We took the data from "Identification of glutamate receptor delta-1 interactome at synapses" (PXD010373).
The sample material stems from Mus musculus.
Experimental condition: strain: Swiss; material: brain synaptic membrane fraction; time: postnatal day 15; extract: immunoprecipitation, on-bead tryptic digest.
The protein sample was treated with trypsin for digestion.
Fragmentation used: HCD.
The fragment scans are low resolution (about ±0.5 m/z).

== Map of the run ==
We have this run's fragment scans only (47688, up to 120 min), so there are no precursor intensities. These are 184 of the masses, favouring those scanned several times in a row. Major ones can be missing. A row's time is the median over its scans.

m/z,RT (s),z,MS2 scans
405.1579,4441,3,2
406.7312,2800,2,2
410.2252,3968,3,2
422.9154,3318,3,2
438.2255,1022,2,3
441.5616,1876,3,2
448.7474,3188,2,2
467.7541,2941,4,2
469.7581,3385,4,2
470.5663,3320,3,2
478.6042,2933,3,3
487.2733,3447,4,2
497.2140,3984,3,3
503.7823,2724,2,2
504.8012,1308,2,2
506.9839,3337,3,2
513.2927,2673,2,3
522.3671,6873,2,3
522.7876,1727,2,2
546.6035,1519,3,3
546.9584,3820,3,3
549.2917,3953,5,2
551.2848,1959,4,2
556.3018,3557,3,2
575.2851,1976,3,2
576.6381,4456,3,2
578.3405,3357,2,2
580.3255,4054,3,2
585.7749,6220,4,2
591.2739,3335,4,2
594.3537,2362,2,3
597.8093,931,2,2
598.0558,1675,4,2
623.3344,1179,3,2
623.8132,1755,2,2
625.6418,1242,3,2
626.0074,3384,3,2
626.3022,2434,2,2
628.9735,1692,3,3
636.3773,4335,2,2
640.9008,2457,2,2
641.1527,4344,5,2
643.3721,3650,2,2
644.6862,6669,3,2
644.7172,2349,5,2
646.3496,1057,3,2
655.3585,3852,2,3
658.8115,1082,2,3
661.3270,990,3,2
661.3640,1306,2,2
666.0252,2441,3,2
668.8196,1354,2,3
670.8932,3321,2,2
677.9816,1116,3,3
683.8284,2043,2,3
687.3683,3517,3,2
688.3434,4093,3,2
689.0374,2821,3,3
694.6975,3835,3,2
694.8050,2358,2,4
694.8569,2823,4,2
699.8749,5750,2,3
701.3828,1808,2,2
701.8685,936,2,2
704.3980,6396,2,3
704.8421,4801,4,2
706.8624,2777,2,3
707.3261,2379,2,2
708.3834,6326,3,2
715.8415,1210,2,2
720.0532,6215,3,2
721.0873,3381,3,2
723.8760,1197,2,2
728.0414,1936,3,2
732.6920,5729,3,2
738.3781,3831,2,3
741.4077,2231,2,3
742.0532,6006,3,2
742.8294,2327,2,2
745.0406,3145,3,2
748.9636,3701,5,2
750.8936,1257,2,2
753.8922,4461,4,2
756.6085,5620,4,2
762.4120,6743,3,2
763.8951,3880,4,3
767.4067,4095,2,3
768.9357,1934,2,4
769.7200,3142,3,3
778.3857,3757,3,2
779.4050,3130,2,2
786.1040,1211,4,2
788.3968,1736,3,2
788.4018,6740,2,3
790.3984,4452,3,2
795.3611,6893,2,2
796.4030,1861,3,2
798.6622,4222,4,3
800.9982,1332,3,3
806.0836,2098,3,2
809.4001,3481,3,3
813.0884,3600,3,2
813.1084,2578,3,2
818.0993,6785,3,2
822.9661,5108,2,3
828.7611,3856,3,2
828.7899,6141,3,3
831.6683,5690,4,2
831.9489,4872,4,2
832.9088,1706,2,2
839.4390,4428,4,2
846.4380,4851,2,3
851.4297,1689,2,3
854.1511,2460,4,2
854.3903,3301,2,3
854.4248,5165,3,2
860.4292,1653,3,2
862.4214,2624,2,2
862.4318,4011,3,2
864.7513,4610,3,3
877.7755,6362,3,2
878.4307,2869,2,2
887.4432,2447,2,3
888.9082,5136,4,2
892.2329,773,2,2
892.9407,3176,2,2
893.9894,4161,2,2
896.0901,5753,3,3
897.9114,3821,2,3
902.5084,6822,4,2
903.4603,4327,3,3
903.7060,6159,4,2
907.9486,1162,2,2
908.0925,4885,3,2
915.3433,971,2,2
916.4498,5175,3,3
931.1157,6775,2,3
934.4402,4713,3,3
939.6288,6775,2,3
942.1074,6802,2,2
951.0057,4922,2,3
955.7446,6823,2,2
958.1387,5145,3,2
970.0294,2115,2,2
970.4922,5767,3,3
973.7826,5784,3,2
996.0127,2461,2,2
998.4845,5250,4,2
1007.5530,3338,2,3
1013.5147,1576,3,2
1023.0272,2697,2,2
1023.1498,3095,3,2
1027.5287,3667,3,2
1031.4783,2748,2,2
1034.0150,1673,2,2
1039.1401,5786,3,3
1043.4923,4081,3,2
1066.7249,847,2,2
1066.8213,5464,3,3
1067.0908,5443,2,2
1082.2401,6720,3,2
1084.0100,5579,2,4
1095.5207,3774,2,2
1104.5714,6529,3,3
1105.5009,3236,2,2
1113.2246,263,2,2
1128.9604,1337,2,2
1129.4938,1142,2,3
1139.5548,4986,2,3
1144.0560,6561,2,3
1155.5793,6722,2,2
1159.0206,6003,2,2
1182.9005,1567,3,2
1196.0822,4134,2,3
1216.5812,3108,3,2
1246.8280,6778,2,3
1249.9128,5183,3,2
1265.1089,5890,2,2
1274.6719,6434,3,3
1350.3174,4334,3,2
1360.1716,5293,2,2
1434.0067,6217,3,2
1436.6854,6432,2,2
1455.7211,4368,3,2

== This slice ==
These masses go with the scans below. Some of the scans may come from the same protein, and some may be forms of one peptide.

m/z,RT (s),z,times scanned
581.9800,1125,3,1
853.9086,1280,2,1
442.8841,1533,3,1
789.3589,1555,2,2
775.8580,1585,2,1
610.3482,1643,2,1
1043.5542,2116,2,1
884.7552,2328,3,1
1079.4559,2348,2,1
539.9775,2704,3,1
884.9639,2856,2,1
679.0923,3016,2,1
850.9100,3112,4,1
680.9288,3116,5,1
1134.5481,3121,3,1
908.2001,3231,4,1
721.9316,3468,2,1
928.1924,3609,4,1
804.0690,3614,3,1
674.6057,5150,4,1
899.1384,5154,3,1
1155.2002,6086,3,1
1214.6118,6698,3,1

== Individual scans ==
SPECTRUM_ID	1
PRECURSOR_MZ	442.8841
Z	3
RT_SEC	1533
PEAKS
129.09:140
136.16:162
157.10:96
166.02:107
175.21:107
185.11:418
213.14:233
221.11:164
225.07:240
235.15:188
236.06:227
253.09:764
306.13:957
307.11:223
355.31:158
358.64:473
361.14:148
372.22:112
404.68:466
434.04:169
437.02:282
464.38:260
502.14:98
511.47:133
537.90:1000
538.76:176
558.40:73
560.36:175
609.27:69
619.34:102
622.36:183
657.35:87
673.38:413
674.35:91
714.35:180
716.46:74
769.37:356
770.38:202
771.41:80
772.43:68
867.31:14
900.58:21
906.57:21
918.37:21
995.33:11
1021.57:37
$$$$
Peak annotations: 157.10 = y1-18; 175.21 = y1; 225.07 = a2; 235.15 = b2-18; 253.09 = b2; 306.13 = y2; 372.22 = a3; 404.68 = b7^2 or y10^3; 437.02 = parent-18^3; 464.38 = y8^2; 502.14 = y4-18 or b9-18^2; 511.47 = b9^2; 537.90 = y9^2; 714.35 = y6; 906.57 = b8; 1021.57 = b9
Possible identities:
1) DHFGRPPVDMR (0.99)
Source protein: SR-related and CTD-associated factor 8 (Scaf8, Q6DID3)

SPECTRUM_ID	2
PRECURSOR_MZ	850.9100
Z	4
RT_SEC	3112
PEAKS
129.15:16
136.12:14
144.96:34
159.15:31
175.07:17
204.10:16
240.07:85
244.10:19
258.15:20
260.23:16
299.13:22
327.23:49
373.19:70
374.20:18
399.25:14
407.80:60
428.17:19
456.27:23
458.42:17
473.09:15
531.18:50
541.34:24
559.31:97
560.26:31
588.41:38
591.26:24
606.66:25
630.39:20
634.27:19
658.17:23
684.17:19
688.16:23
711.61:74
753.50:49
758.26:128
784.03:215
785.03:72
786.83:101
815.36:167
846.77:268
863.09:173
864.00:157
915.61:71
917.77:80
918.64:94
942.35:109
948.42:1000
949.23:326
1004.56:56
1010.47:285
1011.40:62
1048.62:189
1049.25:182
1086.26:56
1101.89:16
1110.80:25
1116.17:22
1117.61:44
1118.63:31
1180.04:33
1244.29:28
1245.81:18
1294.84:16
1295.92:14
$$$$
Peak annotations: 144.96 = b2; 159.15 = imm W; 240.07 = b3-18; 258.15 = b3; 373.19 = b4; 374.20 = b4 isotope; 407.80 = y8^2; 541.34 = b5-18; 559.31 = b5; 560.26 = b5 isotope; 588.41 = y6; 784.03 = y15^2 or b15-18^2; 786.83 = y23^3 or b22^3; 846.77 = parent-18^4; 863.09 = b24^3; 915.61 = y9; 942.35 = y27-18^3; 948.42 = y27^3; 1010.47 = y28^3 or b19^2; 1048.62 = y29^3; 1110.80 = b21^2
Possible identities:
1) GSLDWPEEERGSGLAHLPSSNHETPEATLAGR (0.99)
Source protein: Centrosomal protein of 170 kDa protein B (Cep170b, Q80U49)

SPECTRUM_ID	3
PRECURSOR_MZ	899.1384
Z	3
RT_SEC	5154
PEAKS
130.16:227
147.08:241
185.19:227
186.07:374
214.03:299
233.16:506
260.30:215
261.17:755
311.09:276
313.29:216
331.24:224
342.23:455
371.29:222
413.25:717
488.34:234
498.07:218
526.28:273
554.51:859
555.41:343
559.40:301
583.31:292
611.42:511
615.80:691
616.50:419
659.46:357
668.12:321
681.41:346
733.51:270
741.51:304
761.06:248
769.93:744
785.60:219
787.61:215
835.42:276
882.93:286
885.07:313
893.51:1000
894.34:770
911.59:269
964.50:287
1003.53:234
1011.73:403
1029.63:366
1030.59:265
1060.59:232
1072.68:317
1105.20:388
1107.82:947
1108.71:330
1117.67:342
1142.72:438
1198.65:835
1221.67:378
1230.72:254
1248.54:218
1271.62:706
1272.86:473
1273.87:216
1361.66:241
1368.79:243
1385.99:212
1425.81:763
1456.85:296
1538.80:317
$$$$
Peak annotations: 371.29 = b6^2; 554.51 = y10^2; 559.40 = b9^2; 583.31 = y5; 611.42 = y11^2; 615.80 = b10^2; 668.12 = y12^2; 681.41 = b11^2; 733.51 = y13^2; 741.51 = b6; 911.59 = y8; 1003.53 = b8; 1107.82 = y10; 1108.71 = y10 isotope; 1117.67 = b9; 1221.67 = y11; 1230.72 = b10; 1361.66 = b11
Possible identities:
1) NREEVIFDNLMLNPVSQLSHAIR (0.90)
Source protein: Centrosomal protein of 170 kDa protein B (Cep170b, Q80U49)

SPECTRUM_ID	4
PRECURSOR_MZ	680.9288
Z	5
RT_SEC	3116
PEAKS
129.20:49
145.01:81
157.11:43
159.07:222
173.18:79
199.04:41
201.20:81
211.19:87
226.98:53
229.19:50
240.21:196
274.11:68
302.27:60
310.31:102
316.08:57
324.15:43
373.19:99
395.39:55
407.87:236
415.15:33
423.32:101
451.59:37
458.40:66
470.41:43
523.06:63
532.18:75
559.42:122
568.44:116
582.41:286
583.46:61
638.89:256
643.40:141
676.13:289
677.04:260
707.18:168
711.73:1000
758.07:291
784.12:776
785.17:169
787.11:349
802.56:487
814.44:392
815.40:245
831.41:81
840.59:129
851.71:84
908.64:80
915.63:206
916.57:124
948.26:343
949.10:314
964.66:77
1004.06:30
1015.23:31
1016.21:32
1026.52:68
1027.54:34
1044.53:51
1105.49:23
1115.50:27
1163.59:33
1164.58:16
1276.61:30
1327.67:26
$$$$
Same neutral mass as scan 2, in a different charge state and at about the same time. The peaks in common include that scan's b2, b4, b5, y8^2, y9 and y27^3.
Peak annotations: 145.01 = b2; 157.11 = y1-18; 159.07 = imm W; 240.21 = b3-18; 373.19 = b4; 407.87 = y8^2; 523.06 = y10^2; 559.42 = b5; 784.12 = y15^2; 787.11 = y23^3; 814.44 = y8; 815.40 = y8 isotope; 831.41 = y16-18^2; 840.59 = y16^2; 915.63 = y9; 916.57 = y9 isotope; 948.26 = y27^3; 1115.50 = y31^3; 1163.59 = y11-18; 1164.58 = y11-18 isotope
Possible identities:
1) GSLDWPEEERGSGLAHLPSSNHETPEATLAGR (0.90)
Source protein: Centrosomal protein of 170 kDa protein B (Cep170b, Q80U49)

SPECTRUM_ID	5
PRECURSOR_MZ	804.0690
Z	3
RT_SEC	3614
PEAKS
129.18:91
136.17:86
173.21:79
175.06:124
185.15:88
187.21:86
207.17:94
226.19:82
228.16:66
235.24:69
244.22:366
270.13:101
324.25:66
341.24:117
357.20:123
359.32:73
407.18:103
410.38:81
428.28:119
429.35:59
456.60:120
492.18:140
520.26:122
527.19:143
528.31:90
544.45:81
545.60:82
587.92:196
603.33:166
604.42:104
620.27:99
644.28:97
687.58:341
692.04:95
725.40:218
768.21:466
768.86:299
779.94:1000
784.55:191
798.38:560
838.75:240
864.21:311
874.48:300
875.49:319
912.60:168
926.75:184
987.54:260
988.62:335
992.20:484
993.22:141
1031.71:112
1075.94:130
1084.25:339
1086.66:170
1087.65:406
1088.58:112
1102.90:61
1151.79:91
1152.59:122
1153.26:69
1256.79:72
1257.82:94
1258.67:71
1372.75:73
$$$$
Peak annotations: none
Possible identities: unknown

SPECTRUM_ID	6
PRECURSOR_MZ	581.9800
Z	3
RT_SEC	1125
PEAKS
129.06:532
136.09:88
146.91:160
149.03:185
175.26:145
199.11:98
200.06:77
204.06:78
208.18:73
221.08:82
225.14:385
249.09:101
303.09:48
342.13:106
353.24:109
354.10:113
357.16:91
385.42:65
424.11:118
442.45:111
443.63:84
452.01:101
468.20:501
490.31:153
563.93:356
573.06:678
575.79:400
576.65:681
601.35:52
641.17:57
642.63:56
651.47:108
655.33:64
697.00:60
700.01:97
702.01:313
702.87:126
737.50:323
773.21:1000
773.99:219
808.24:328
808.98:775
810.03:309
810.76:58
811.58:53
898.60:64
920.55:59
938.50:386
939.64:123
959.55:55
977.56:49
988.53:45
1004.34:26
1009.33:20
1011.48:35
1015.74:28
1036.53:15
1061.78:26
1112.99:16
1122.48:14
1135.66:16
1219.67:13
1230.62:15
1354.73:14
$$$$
Peak annotations: 136.09 = b3^2; 175.26 = y1; 342.13 = b4; 468.20 = y13^3; 651.47 = y12^2; 702.01 = y13^2; 737.50 = y14^2; 773.21 = y15^2; 808.24 = y16^2; 1230.62 = y11
Possible identities:
1) KAAATAANTGPRQPFSR (0.90)
Source protein: Centrosomal protein of 170 kDa protein B (Cep170b, Q80U49)

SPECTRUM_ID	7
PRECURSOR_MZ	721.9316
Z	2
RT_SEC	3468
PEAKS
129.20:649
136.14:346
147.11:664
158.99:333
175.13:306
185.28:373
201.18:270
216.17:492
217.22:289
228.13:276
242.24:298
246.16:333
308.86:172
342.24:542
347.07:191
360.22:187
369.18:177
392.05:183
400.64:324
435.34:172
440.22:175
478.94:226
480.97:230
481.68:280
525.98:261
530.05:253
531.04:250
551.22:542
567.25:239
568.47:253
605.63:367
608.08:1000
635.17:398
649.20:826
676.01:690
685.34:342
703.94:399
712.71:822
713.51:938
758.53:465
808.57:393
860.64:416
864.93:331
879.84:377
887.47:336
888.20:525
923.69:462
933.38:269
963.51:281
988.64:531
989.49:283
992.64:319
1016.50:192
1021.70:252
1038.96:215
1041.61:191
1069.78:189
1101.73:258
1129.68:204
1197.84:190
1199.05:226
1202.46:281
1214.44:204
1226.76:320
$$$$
Peak annotations: 129.20 = y1-18; 147.11 = y1; 201.18 = a2; 228.13 = y2-18; 246.16 = y2; 342.24 = b3; 435.34 = y7-18^2; 608.08 = y10^2; 685.34 = b6; 712.71 = parent-18^2; 758.53 = y6; 887.47 = y7; 988.64 = y8; 989.49 = y8 isotope; 1041.61 = a9; 1101.73 = y9
Possible identities:
1) IDILTELRDKVK (0.99)
Source protein: Kinesin-like protein KIF2A (Kif2a, P28740)

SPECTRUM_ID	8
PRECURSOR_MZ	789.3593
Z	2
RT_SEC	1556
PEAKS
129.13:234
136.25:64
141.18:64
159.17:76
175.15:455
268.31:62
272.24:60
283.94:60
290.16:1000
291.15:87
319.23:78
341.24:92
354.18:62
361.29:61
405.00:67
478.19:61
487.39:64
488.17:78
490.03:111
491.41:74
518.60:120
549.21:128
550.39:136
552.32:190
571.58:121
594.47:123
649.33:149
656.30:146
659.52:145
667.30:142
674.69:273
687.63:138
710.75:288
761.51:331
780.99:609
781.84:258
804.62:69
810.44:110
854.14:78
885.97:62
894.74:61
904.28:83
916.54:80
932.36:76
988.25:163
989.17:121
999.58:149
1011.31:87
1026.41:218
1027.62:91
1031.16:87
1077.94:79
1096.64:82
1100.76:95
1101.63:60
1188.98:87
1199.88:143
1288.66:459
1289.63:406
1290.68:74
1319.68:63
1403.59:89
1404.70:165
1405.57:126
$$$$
Peak annotations: 175.15 = y1; 272.24 = y2-18; 290.16 = y2; 552.32 = y4; 649.33 = y5-18; 667.30 = y5; 687.63 = y11^2; 1026.41 = b9; 1288.66 = b11; 1289.63 = b11 isotope; 1403.59 = b12
Possible identities:
1) GFGQEVHRDFDDR (0.99)
Source protein: SR-related and CTD-associated factor 8 (Scaf8, Q6DID3)

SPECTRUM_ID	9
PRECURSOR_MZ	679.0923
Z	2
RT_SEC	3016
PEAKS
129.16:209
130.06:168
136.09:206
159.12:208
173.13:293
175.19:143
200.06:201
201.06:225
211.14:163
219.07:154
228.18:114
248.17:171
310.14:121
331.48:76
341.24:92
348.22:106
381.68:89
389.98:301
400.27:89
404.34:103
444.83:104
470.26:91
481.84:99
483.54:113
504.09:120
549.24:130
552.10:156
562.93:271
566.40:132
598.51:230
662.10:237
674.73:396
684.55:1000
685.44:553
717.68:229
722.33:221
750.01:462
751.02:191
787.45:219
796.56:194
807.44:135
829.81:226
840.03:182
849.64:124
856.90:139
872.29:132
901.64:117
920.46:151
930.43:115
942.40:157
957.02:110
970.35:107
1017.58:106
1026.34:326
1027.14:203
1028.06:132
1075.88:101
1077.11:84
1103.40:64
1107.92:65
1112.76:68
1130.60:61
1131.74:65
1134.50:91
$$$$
Peak annotations: none
Possible identities: unknown

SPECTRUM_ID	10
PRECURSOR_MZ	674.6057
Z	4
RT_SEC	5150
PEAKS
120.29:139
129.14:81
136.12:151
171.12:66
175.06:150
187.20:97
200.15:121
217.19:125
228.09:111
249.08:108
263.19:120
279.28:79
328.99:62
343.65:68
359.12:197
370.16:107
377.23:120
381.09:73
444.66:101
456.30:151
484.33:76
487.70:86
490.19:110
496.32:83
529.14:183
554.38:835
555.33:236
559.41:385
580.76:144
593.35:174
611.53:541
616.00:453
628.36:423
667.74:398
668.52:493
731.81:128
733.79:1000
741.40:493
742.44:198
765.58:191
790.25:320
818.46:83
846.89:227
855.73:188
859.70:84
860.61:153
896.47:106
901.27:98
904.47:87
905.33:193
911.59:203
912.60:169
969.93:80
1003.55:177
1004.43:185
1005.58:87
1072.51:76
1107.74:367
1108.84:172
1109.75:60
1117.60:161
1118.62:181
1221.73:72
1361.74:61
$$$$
The same neutral mass as scan 3, in a different charge state and at about the same time. Shared peaks include scan 3's b11, y8, y10, y10^2, y11, y11^2, y12^2 and y13^2.
Peak annotations: 136.12 = b2^2; 175.06 = y1; 456.30 = y8^2; 496.32 = y4; 529.14 = b4; 554.38 = y10^2; 559.41 = b9^2; 611.53 = y11^2; 616.00 = b10^2; 628.36 = b5; 667.74 = y12^2; 733.79 = y13^2; 741.40 = b6; 742.44 = b6 isotope; 790.25 = y14^2; 846.89 = y15^2; 904.47 = y16^2; 911.59 = y8; 1003.55 = b8; 1107.74 = y10; 1108.84 = y10 isotope; 1117.60 = b9; 1221.73 = y11; 1361.74 = b11
Possible identities:
1) NREEVIFDNLMLNPVSQLSHAIR (0.99)
Source protein: Centrosomal protein of 170 kDa protein B (Cep170b, Q80U49)

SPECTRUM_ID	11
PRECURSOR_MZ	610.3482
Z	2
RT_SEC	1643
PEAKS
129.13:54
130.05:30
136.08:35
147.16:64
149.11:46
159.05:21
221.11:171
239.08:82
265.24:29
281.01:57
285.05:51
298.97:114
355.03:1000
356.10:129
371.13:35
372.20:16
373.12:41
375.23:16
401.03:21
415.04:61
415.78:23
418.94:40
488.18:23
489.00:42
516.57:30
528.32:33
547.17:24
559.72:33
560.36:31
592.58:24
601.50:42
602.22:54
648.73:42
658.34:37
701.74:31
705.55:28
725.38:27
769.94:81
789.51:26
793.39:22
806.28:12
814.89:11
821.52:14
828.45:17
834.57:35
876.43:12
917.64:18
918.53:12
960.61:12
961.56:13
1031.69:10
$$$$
Peak annotations: 129.13 = y1-18; 147.16 = y1; 285.05 = b3-18; 355.03 = y3-18; 356.10 = y3-18 isotope; 373.12 = y3; 560.36 = b5; 601.50 = parent-18^2; 789.51 = y7
Possible identities:
1) TSNKEISSILK (0.99)
Source protein: Centrosomal protein of 170 kDa protein B (Cep170b, Q80U49)

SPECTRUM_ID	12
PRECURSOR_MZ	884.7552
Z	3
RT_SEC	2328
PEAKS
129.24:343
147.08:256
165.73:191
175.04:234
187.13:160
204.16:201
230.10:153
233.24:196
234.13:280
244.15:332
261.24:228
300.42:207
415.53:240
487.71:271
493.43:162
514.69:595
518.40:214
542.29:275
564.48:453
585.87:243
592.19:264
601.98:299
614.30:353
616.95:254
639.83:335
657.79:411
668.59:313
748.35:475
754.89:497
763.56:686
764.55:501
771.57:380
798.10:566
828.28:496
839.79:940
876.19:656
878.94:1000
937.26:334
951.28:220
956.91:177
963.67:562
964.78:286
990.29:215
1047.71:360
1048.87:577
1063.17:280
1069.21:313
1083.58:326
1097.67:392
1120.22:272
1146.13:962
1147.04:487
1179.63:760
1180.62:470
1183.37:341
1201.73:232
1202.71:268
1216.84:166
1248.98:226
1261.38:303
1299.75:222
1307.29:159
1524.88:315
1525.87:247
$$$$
Peak annotations: 129.24 = y1-18; 147.08 = y1; 230.10 = y2-18; 233.24 = b2-18; 514.69 = b8^2; 518.40 = y5; 542.29 = y10^2 or y15^3; 564.48 = b9^2; 585.87 = y11^2; 763.56 = y14^2; 878.94 = parent-18^3; 951.28 = y17^2; 1063.17 = y19^2; 1083.58 = y10; 1120.22 = y20^2; 1201.73 = y21^2; 1299.75 = y12
Possible identities:
1) IHYNSHFEVPEESPFPSHAQATK (0.99)
Source protein: Disks large-associated protein 4 (Dlgap4, B1AZP2)

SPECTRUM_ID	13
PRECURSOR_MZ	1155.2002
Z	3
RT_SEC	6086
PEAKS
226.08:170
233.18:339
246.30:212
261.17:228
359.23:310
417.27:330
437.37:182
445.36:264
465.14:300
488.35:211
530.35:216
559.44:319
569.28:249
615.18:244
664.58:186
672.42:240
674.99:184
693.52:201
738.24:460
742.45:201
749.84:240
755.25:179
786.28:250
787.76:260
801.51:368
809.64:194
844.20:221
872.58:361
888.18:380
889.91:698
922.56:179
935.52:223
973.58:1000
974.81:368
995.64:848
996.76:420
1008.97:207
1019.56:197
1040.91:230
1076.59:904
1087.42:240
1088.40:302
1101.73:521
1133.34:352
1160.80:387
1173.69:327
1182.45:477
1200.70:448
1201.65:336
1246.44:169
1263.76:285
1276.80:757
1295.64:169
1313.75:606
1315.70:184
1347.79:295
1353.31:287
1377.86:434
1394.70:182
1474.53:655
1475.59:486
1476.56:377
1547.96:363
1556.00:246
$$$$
Peak annotations: 246.30 = y2; 359.23 = y3; 488.35 = y4; 559.44 = y5; 672.42 = y6; 742.45 = b7; 786.28 = b14^2; 801.51 = y7; 844.20 = b15^2; 872.58 = y8; 889.91 = y16^2; 973.58 = y9; 995.64 = y18^2; 1087.42 = b10; 1101.73 = y10; 1182.45 = b21^2; 1200.70 = y11; 1201.65 = y11 isotope; 1246.44 = b22^2 or y22^2; 1313.75 = y12; 1474.53 = b13; 1475.59 = b13 isotope; 1547.96 = y27^2
Possible identities:
1) SQGPRDTDDDEEEPDPYGFIVQTAEIAEIAR (0.99)
Source protein: Centrosomal protein of 170 kDa protein B (Cep170b, Q80U49)

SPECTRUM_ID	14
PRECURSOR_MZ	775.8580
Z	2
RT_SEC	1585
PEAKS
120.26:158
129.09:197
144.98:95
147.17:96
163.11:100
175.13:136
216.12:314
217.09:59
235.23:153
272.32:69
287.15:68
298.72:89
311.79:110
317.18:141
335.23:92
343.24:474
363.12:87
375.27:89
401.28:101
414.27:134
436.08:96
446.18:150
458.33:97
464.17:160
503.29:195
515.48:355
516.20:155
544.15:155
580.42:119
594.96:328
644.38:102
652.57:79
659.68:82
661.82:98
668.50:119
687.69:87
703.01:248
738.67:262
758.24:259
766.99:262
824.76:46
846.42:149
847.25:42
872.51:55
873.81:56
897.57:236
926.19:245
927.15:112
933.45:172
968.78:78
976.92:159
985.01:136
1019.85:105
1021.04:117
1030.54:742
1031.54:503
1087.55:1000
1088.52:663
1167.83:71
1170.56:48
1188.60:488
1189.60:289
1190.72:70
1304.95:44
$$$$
Peak annotations: 129.09 = b2; 175.13 = y1; 216.12 = b3; 335.23 = a4; 343.24 = y3; 363.12 = b4; 414.27 = y4; 446.18 = b5-18; 464.17 = b5; 503.29 = b6-18; 515.48 = y5 or y10^2; 594.96 = y12^2; 644.38 = y6; 668.50 = y13^2; 703.01 = y14-18^2; 766.99 = parent-18^2; 846.42 = y8; 847.25 = y8 isotope; 933.45 = y9; 1030.54 = y10; 1031.54 = y10 isotope; 1087.55 = y11; 1088.52 = y11 isotope; 1170.56 = y12-18; 1188.60 = y12; 1189.60 = y12 isotope
Possible identities:
1) AGSFTGPSDSETAPAR (0.99)
Source protein: Centrosomal protein of 170 kDa protein B (Cep170b, Q80U49)

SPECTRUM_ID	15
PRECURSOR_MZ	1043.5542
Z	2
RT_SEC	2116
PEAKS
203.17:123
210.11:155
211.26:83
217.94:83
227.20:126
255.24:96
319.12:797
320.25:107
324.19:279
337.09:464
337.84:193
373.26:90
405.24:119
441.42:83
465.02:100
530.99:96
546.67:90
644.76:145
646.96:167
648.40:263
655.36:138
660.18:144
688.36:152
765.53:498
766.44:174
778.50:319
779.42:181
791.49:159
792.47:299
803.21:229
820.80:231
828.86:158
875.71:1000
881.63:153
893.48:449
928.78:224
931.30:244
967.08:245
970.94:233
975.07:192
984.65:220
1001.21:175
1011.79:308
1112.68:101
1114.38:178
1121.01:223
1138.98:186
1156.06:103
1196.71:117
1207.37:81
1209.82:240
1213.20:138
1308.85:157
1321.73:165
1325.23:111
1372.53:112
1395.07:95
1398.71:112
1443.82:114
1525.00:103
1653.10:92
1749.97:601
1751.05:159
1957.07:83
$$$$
Peak annotations: 319.12 = b3-18; 337.09 = b3; 778.50 = y6; 779.42 = y6 isotope; 875.71 = y15^2; 893.48 = y7; 975.07 = y17^2; 1308.85 = b12; 1653.10 = y14; 1749.97 = y15; 1751.05 = y15 isotope
Possible identities:
1) HAQPPPLPVQKDPELYEK (0.90)
Source protein: SR-related and CTD-associated factor 8 (Scaf8, Q6DID3)

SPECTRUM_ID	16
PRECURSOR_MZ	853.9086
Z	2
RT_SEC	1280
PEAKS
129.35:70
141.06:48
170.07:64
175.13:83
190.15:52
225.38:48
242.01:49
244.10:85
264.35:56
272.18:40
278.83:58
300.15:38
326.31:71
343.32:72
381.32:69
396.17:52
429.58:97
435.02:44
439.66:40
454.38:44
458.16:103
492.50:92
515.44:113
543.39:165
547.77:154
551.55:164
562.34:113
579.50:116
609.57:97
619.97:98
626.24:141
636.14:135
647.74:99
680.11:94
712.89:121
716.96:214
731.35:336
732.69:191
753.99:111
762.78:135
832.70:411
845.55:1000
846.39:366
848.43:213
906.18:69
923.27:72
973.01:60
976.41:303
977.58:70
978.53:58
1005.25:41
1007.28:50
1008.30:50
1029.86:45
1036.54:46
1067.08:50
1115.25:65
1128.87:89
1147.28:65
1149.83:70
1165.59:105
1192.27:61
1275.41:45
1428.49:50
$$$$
Against scan 14, this peptide measures about 156.10 Da heavier. Shared peaks include scan 14's y1, y3 and y8.
Peak annotations: 175.13 = y1; 326.31 = y3-17; 343.32 = y3; 396.17 = y4-18; 458.16 = y9-18^2; 515.44 = y5 or y10^2; 626.24 = y6-18; 731.35 = y7; 846.39 = y8; 976.41 = b10; 977.58 = b10 isotope; 1275.41 = b13-18
Possible identities:
1) RAGSFTGPSDSETAPAR (0.90)
Source protein: Centrosomal protein of 170 kDa protein B (Cep170b, Q80U49)

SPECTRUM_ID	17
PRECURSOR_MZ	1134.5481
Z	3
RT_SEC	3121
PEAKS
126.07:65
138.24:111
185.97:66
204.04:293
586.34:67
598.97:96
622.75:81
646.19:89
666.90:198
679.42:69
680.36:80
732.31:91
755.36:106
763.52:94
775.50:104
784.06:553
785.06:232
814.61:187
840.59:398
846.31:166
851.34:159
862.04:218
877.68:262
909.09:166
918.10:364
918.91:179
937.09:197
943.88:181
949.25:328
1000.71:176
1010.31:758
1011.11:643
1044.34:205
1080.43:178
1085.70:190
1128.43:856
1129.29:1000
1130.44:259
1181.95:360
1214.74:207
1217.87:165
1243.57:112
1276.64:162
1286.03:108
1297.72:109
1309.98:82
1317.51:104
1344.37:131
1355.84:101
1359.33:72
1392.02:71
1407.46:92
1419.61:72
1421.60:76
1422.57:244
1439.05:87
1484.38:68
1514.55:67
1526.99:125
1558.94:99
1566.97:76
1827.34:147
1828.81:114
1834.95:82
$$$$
Peak annotations: 784.06 = y15^2; 814.61 = y8; 840.59 = y16^2; 909.09 = y17^2 or b17-18^2; 918.10 = b17^2; 1010.31 = b19^2 or y28^3; 1044.34 = y10 or b20-18^2; 1128.43 = parent-18^3; 1181.95 = y11; 1243.57 = b23^2; 1407.46 = b26^2; 1421.60 = y27^2; 1484.38 = b28-18^2; 1514.55 = y28^2; 1566.97 = y15; 1834.95 = b17
Possible identities:
1) GSLDWPEEERGSGLAHLPSSNHETPEATLAGR as its M+1 isotope (0.90)
Source protein: Centrosomal protein of 170 kDa protein B (Cep170b, Q80U49)

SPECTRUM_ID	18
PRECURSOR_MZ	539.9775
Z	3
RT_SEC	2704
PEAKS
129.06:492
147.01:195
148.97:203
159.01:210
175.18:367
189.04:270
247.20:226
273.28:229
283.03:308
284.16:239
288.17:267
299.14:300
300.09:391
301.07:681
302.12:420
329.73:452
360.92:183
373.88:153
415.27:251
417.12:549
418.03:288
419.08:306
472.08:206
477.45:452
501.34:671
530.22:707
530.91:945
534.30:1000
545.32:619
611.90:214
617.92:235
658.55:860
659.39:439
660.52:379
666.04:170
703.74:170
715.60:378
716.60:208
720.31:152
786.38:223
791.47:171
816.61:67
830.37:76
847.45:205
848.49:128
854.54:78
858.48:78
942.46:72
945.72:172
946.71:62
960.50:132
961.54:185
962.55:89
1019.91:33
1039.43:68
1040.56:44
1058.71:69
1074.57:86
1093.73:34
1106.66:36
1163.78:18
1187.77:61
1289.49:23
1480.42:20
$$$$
Peak annotations: 175.18 = y1; 189.04 = b2; 273.28 = y4^2; 288.17 = y2; 329.73 = y5^2; 415.27 = b8-18^2; 417.12 = y3; 477.45 = y12^3; 530.22 = y9^2; 534.30 = parent-18^3; 545.32 = y4; 658.55 = y5 or y11^2; 666.04 = b12^2; 715.60 = y12^2; 830.37 = b8-17; 847.45 = b8; 848.49 = b8 isotope; 858.48 = y7; 942.46 = b9-18; 945.72 = y8; 946.71 = y8 isotope; 960.50 = b9; 1058.71 = y9; 1187.77 = y10
Possible identities:
1) TSNKEISSILKELR (0.99)
Source protein: Centrosomal protein of 170 kDa protein B (Cep170b, Q80U49)

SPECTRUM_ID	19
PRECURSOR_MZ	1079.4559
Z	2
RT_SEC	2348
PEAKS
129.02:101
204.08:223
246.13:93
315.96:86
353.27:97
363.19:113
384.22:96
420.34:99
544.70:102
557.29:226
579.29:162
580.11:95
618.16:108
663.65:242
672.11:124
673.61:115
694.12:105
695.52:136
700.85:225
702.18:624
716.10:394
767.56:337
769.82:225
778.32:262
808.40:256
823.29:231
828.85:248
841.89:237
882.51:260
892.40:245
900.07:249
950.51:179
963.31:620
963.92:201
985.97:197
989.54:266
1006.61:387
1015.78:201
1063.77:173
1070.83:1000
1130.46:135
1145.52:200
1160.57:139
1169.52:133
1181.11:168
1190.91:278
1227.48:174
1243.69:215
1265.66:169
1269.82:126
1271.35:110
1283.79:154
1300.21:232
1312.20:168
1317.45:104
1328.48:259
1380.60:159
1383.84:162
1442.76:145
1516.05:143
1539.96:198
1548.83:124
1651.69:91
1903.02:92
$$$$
Peak annotations: 129.02 = y1-18; 363.19 = y3; 579.29 = y5; 716.10 = y6; 778.32 = b6; 900.07 = y15^2; 963.31 = b16^2; 1006.61 = b17^2; 1070.83 = parent-18^2; 1380.60 = y12; 1442.76 = b12
Possible identities:
1) LMDRFDFGEDSEHSEESK (0.90)
Source protein: SR-related and CTD-associated factor 8 (Scaf8, Q6DID3)

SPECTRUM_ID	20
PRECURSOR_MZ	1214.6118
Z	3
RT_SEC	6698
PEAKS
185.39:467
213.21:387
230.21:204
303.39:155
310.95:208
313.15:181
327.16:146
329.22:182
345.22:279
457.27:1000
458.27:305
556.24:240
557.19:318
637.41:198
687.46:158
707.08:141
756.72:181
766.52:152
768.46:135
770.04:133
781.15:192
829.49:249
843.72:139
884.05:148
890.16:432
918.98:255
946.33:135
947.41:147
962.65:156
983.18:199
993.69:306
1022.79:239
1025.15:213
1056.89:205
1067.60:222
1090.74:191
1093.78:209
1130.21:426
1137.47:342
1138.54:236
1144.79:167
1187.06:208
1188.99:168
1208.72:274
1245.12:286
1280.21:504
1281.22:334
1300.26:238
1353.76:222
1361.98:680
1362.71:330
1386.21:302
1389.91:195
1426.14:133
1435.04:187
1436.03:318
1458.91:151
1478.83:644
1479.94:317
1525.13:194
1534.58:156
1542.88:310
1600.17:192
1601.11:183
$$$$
Peak annotations: none
Possible identities: none found

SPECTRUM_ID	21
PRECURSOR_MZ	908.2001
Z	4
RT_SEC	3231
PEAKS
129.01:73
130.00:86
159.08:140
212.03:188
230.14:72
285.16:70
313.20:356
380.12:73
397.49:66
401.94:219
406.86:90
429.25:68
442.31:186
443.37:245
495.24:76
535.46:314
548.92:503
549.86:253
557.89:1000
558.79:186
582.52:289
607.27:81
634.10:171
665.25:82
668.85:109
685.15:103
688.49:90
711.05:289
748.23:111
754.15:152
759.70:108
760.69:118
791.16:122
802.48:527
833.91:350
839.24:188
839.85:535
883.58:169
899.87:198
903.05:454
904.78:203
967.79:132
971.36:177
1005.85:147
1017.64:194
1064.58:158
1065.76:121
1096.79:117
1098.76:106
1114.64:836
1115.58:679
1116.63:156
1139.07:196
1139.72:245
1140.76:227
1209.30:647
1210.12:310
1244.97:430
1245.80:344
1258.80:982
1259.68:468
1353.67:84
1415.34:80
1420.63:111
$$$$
Peak annotations: 380.12 = b3; 401.94 = y8^2; 429.25 = y4-17; 495.24 = b4; 548.92 = b11^2; 557.89 = y11^2; 607.27 = y12^2; 634.10 = y6 or b13^2; 665.25 = b6; 759.70 = y23^3; 802.48 = y8; 1017.64 = y10; 1114.64 = y11; 1115.58 = y11 isotope; 1139.07 = y23^2; 1209.30 = b25^2 or b12; 1258.80 = b26^2; 1353.67 = b14
Possible identities:
1) EIHDVAGDGDSLGSPGPTRSPSLGNVPNTPASTISAR (0.90)
Source protein: Centrosomal protein of 170 kDa protein B (Cep170b, Q80U49)

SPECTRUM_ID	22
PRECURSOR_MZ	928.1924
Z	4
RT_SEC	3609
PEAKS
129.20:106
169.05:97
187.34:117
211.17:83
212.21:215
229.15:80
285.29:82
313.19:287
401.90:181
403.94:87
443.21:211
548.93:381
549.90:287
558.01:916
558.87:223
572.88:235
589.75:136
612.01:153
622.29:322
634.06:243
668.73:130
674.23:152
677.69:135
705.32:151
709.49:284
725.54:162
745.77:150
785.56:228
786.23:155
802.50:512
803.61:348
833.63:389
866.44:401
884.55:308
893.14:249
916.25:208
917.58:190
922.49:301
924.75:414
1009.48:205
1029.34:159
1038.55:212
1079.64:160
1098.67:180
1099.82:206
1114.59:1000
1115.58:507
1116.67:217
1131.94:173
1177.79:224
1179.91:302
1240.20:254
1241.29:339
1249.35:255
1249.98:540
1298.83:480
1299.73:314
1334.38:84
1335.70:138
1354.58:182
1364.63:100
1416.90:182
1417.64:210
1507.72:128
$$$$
Peak annotations: 229.15 = y2-17; 401.90 = y8^2; 548.93 = b11^2; 558.01 = y11^2; 634.06 = b13^2 or y6; 705.32 = y7; 709.49 = b21^3; 802.50 = y8; 922.49 = b19-18^2; 924.75 = y18^2; 1009.48 = b10; 1114.59 = y11; 1115.58 = y11 isotope; 1240.20 = b25-18^2; 1249.35 = b25^2; 1249.98 = b26-98^2; 1298.83 = b26^2; 1335.70 = b14-18; 1507.72 = b16
Possible identities:
1) EIHDVAGDGDSLGSPGPTRS[+79.9663]PSLGNVPNTPASTISAR (0.30)
2) EIHDVAGDGDSLGS[+79.9663]PGPTRSPSLGNVPNTPASTISAR (0.20)
3) EIHDVAGDGDSLGSPGPTRSPS[+79.9663]LGNVPNTPASTISAR (0.10)
4) EIHDVAGDGDSLGSPGPT[+79.9663]RSPSLGNVPNTPASTISAR (0.05)
Same sequence; the site is what is uncertain.
Source protein: Centrosomal protein of 170 kDa protein B (Cep170b, Q80U49), if the peptide is right

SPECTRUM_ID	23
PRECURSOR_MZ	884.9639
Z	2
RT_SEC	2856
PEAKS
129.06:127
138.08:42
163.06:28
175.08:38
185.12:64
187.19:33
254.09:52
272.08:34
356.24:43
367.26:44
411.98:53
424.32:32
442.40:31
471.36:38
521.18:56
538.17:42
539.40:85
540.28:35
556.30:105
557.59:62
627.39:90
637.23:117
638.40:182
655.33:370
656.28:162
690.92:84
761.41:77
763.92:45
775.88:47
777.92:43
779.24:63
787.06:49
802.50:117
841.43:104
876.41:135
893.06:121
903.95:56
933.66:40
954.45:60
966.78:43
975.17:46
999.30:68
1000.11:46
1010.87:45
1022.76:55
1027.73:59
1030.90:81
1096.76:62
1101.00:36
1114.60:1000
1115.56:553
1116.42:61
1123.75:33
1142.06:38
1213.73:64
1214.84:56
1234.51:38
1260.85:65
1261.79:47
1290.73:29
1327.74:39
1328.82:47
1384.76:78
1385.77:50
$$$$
Peak annotations: 175.08 = y1; 185.12 = b2; 254.09 = b3-18; 272.08 = b3; 367.26 = b4-18; 424.32 = b5-18; 442.40 = b5; 539.40 = b6-17; 540.28 = b6-17 isotope; 556.30 = b6; 627.39 = a7; 637.23 = b7-18; 638.40 = b7-17; 655.33 = b7; 656.28 = b7 isotope; 802.50 = y8; 841.43 = y17^2; 1114.60 = y11; 1115.56 = y11 isotope; 1213.73 = y12; 1214.84 = y12 isotope; 1327.74 = y13; 1384.76 = y14; 1385.77 = y14 isotope
Possible identities:
1) SPSLGNVPNTPASTISAR (0.99)
Source protein: Centrosomal protein of 170 kDa protein B (Cep170b, Q80U49)

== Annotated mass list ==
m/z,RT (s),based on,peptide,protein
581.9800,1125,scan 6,KAAATAANTGPRQPFSR,Cep170b
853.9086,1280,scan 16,RAGSFTGPSDSETAPAR,Cep170b
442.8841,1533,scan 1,DHFGRPPVDMR,Scaf8
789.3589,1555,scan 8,GFGQEVHRDFDDR,Scaf8
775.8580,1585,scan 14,AGSFTGPSDSETAPAR,Cep170b
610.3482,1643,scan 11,TSNKEISSILK,Cep170b
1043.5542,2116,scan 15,HAQPPPLPVQKDPELYEK,Scaf8
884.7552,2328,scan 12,IHYNSHFEVPEESPFPSHAQATK,Dlgap4
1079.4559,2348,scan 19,LMDRFDFGEDSEHSEESK,Scaf8
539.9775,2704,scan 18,TSNKEISSILKELR,Cep170b
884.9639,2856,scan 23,SPSLGNVPNTPASTISAR,Cep170b
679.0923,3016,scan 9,unknown,-
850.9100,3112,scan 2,GSLDWPEEERGSGLAHLPSSNHETPEATLAGR,Cep170b
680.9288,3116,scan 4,GSLDWPEEERGSGLAHLPSSNHETPEATLAGR,Cep170b
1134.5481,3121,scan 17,GSLDWPEEERGSGLAHLPSSNHETPEATLAGR as its M+1 isotope,Cep170b
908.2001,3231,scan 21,EIHDVAGDGDSLGSPGPTRSPSLGNVPNTPASTISAR,Cep170b
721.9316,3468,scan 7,IDILTELRDKVK,Kif2a
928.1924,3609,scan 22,EIHDVAGDGDSLGSPGPTRS[+79.9663]PSLGNVPNTPASTISAR (only a guess),"Cep170b, if the peptide is right"
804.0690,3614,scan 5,unknown,-
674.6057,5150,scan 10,NREEVIFDNLMLNPVSQLSHAIR,Cep170b
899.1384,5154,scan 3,NREEVIFDNLMLNPVSQLSHAIR,Cep170b
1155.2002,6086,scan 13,SQGPRDTDDDEEEPDPYGFIVQTAEIAEIAR,Cep170b
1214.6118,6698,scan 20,unknown,-

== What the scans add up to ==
- Scans 1, 8, 15 and 19: 4 peptides of SR-related and CTD-associated factor 8 (Scaf8, Q6DID3). These scans cover residues 263-280, 1056-1066, 1137-1149 and 1219-1236 of its 1268 residues.
- Scans 2, 3, 4, 6, 10, 11, 13, 14, 16, 17, 18, 21 and 23: 10 peptides of Centrosomal protein of 170 kDa protein B (Cep170b, Q80U49). These scans cover residues 1031-1062, 1163-1179, 1207-1223, 1283-1313, 1328-1364, 1411-1433 and 1472-1485 of its 1574 residues. Scan 22 may belong here too.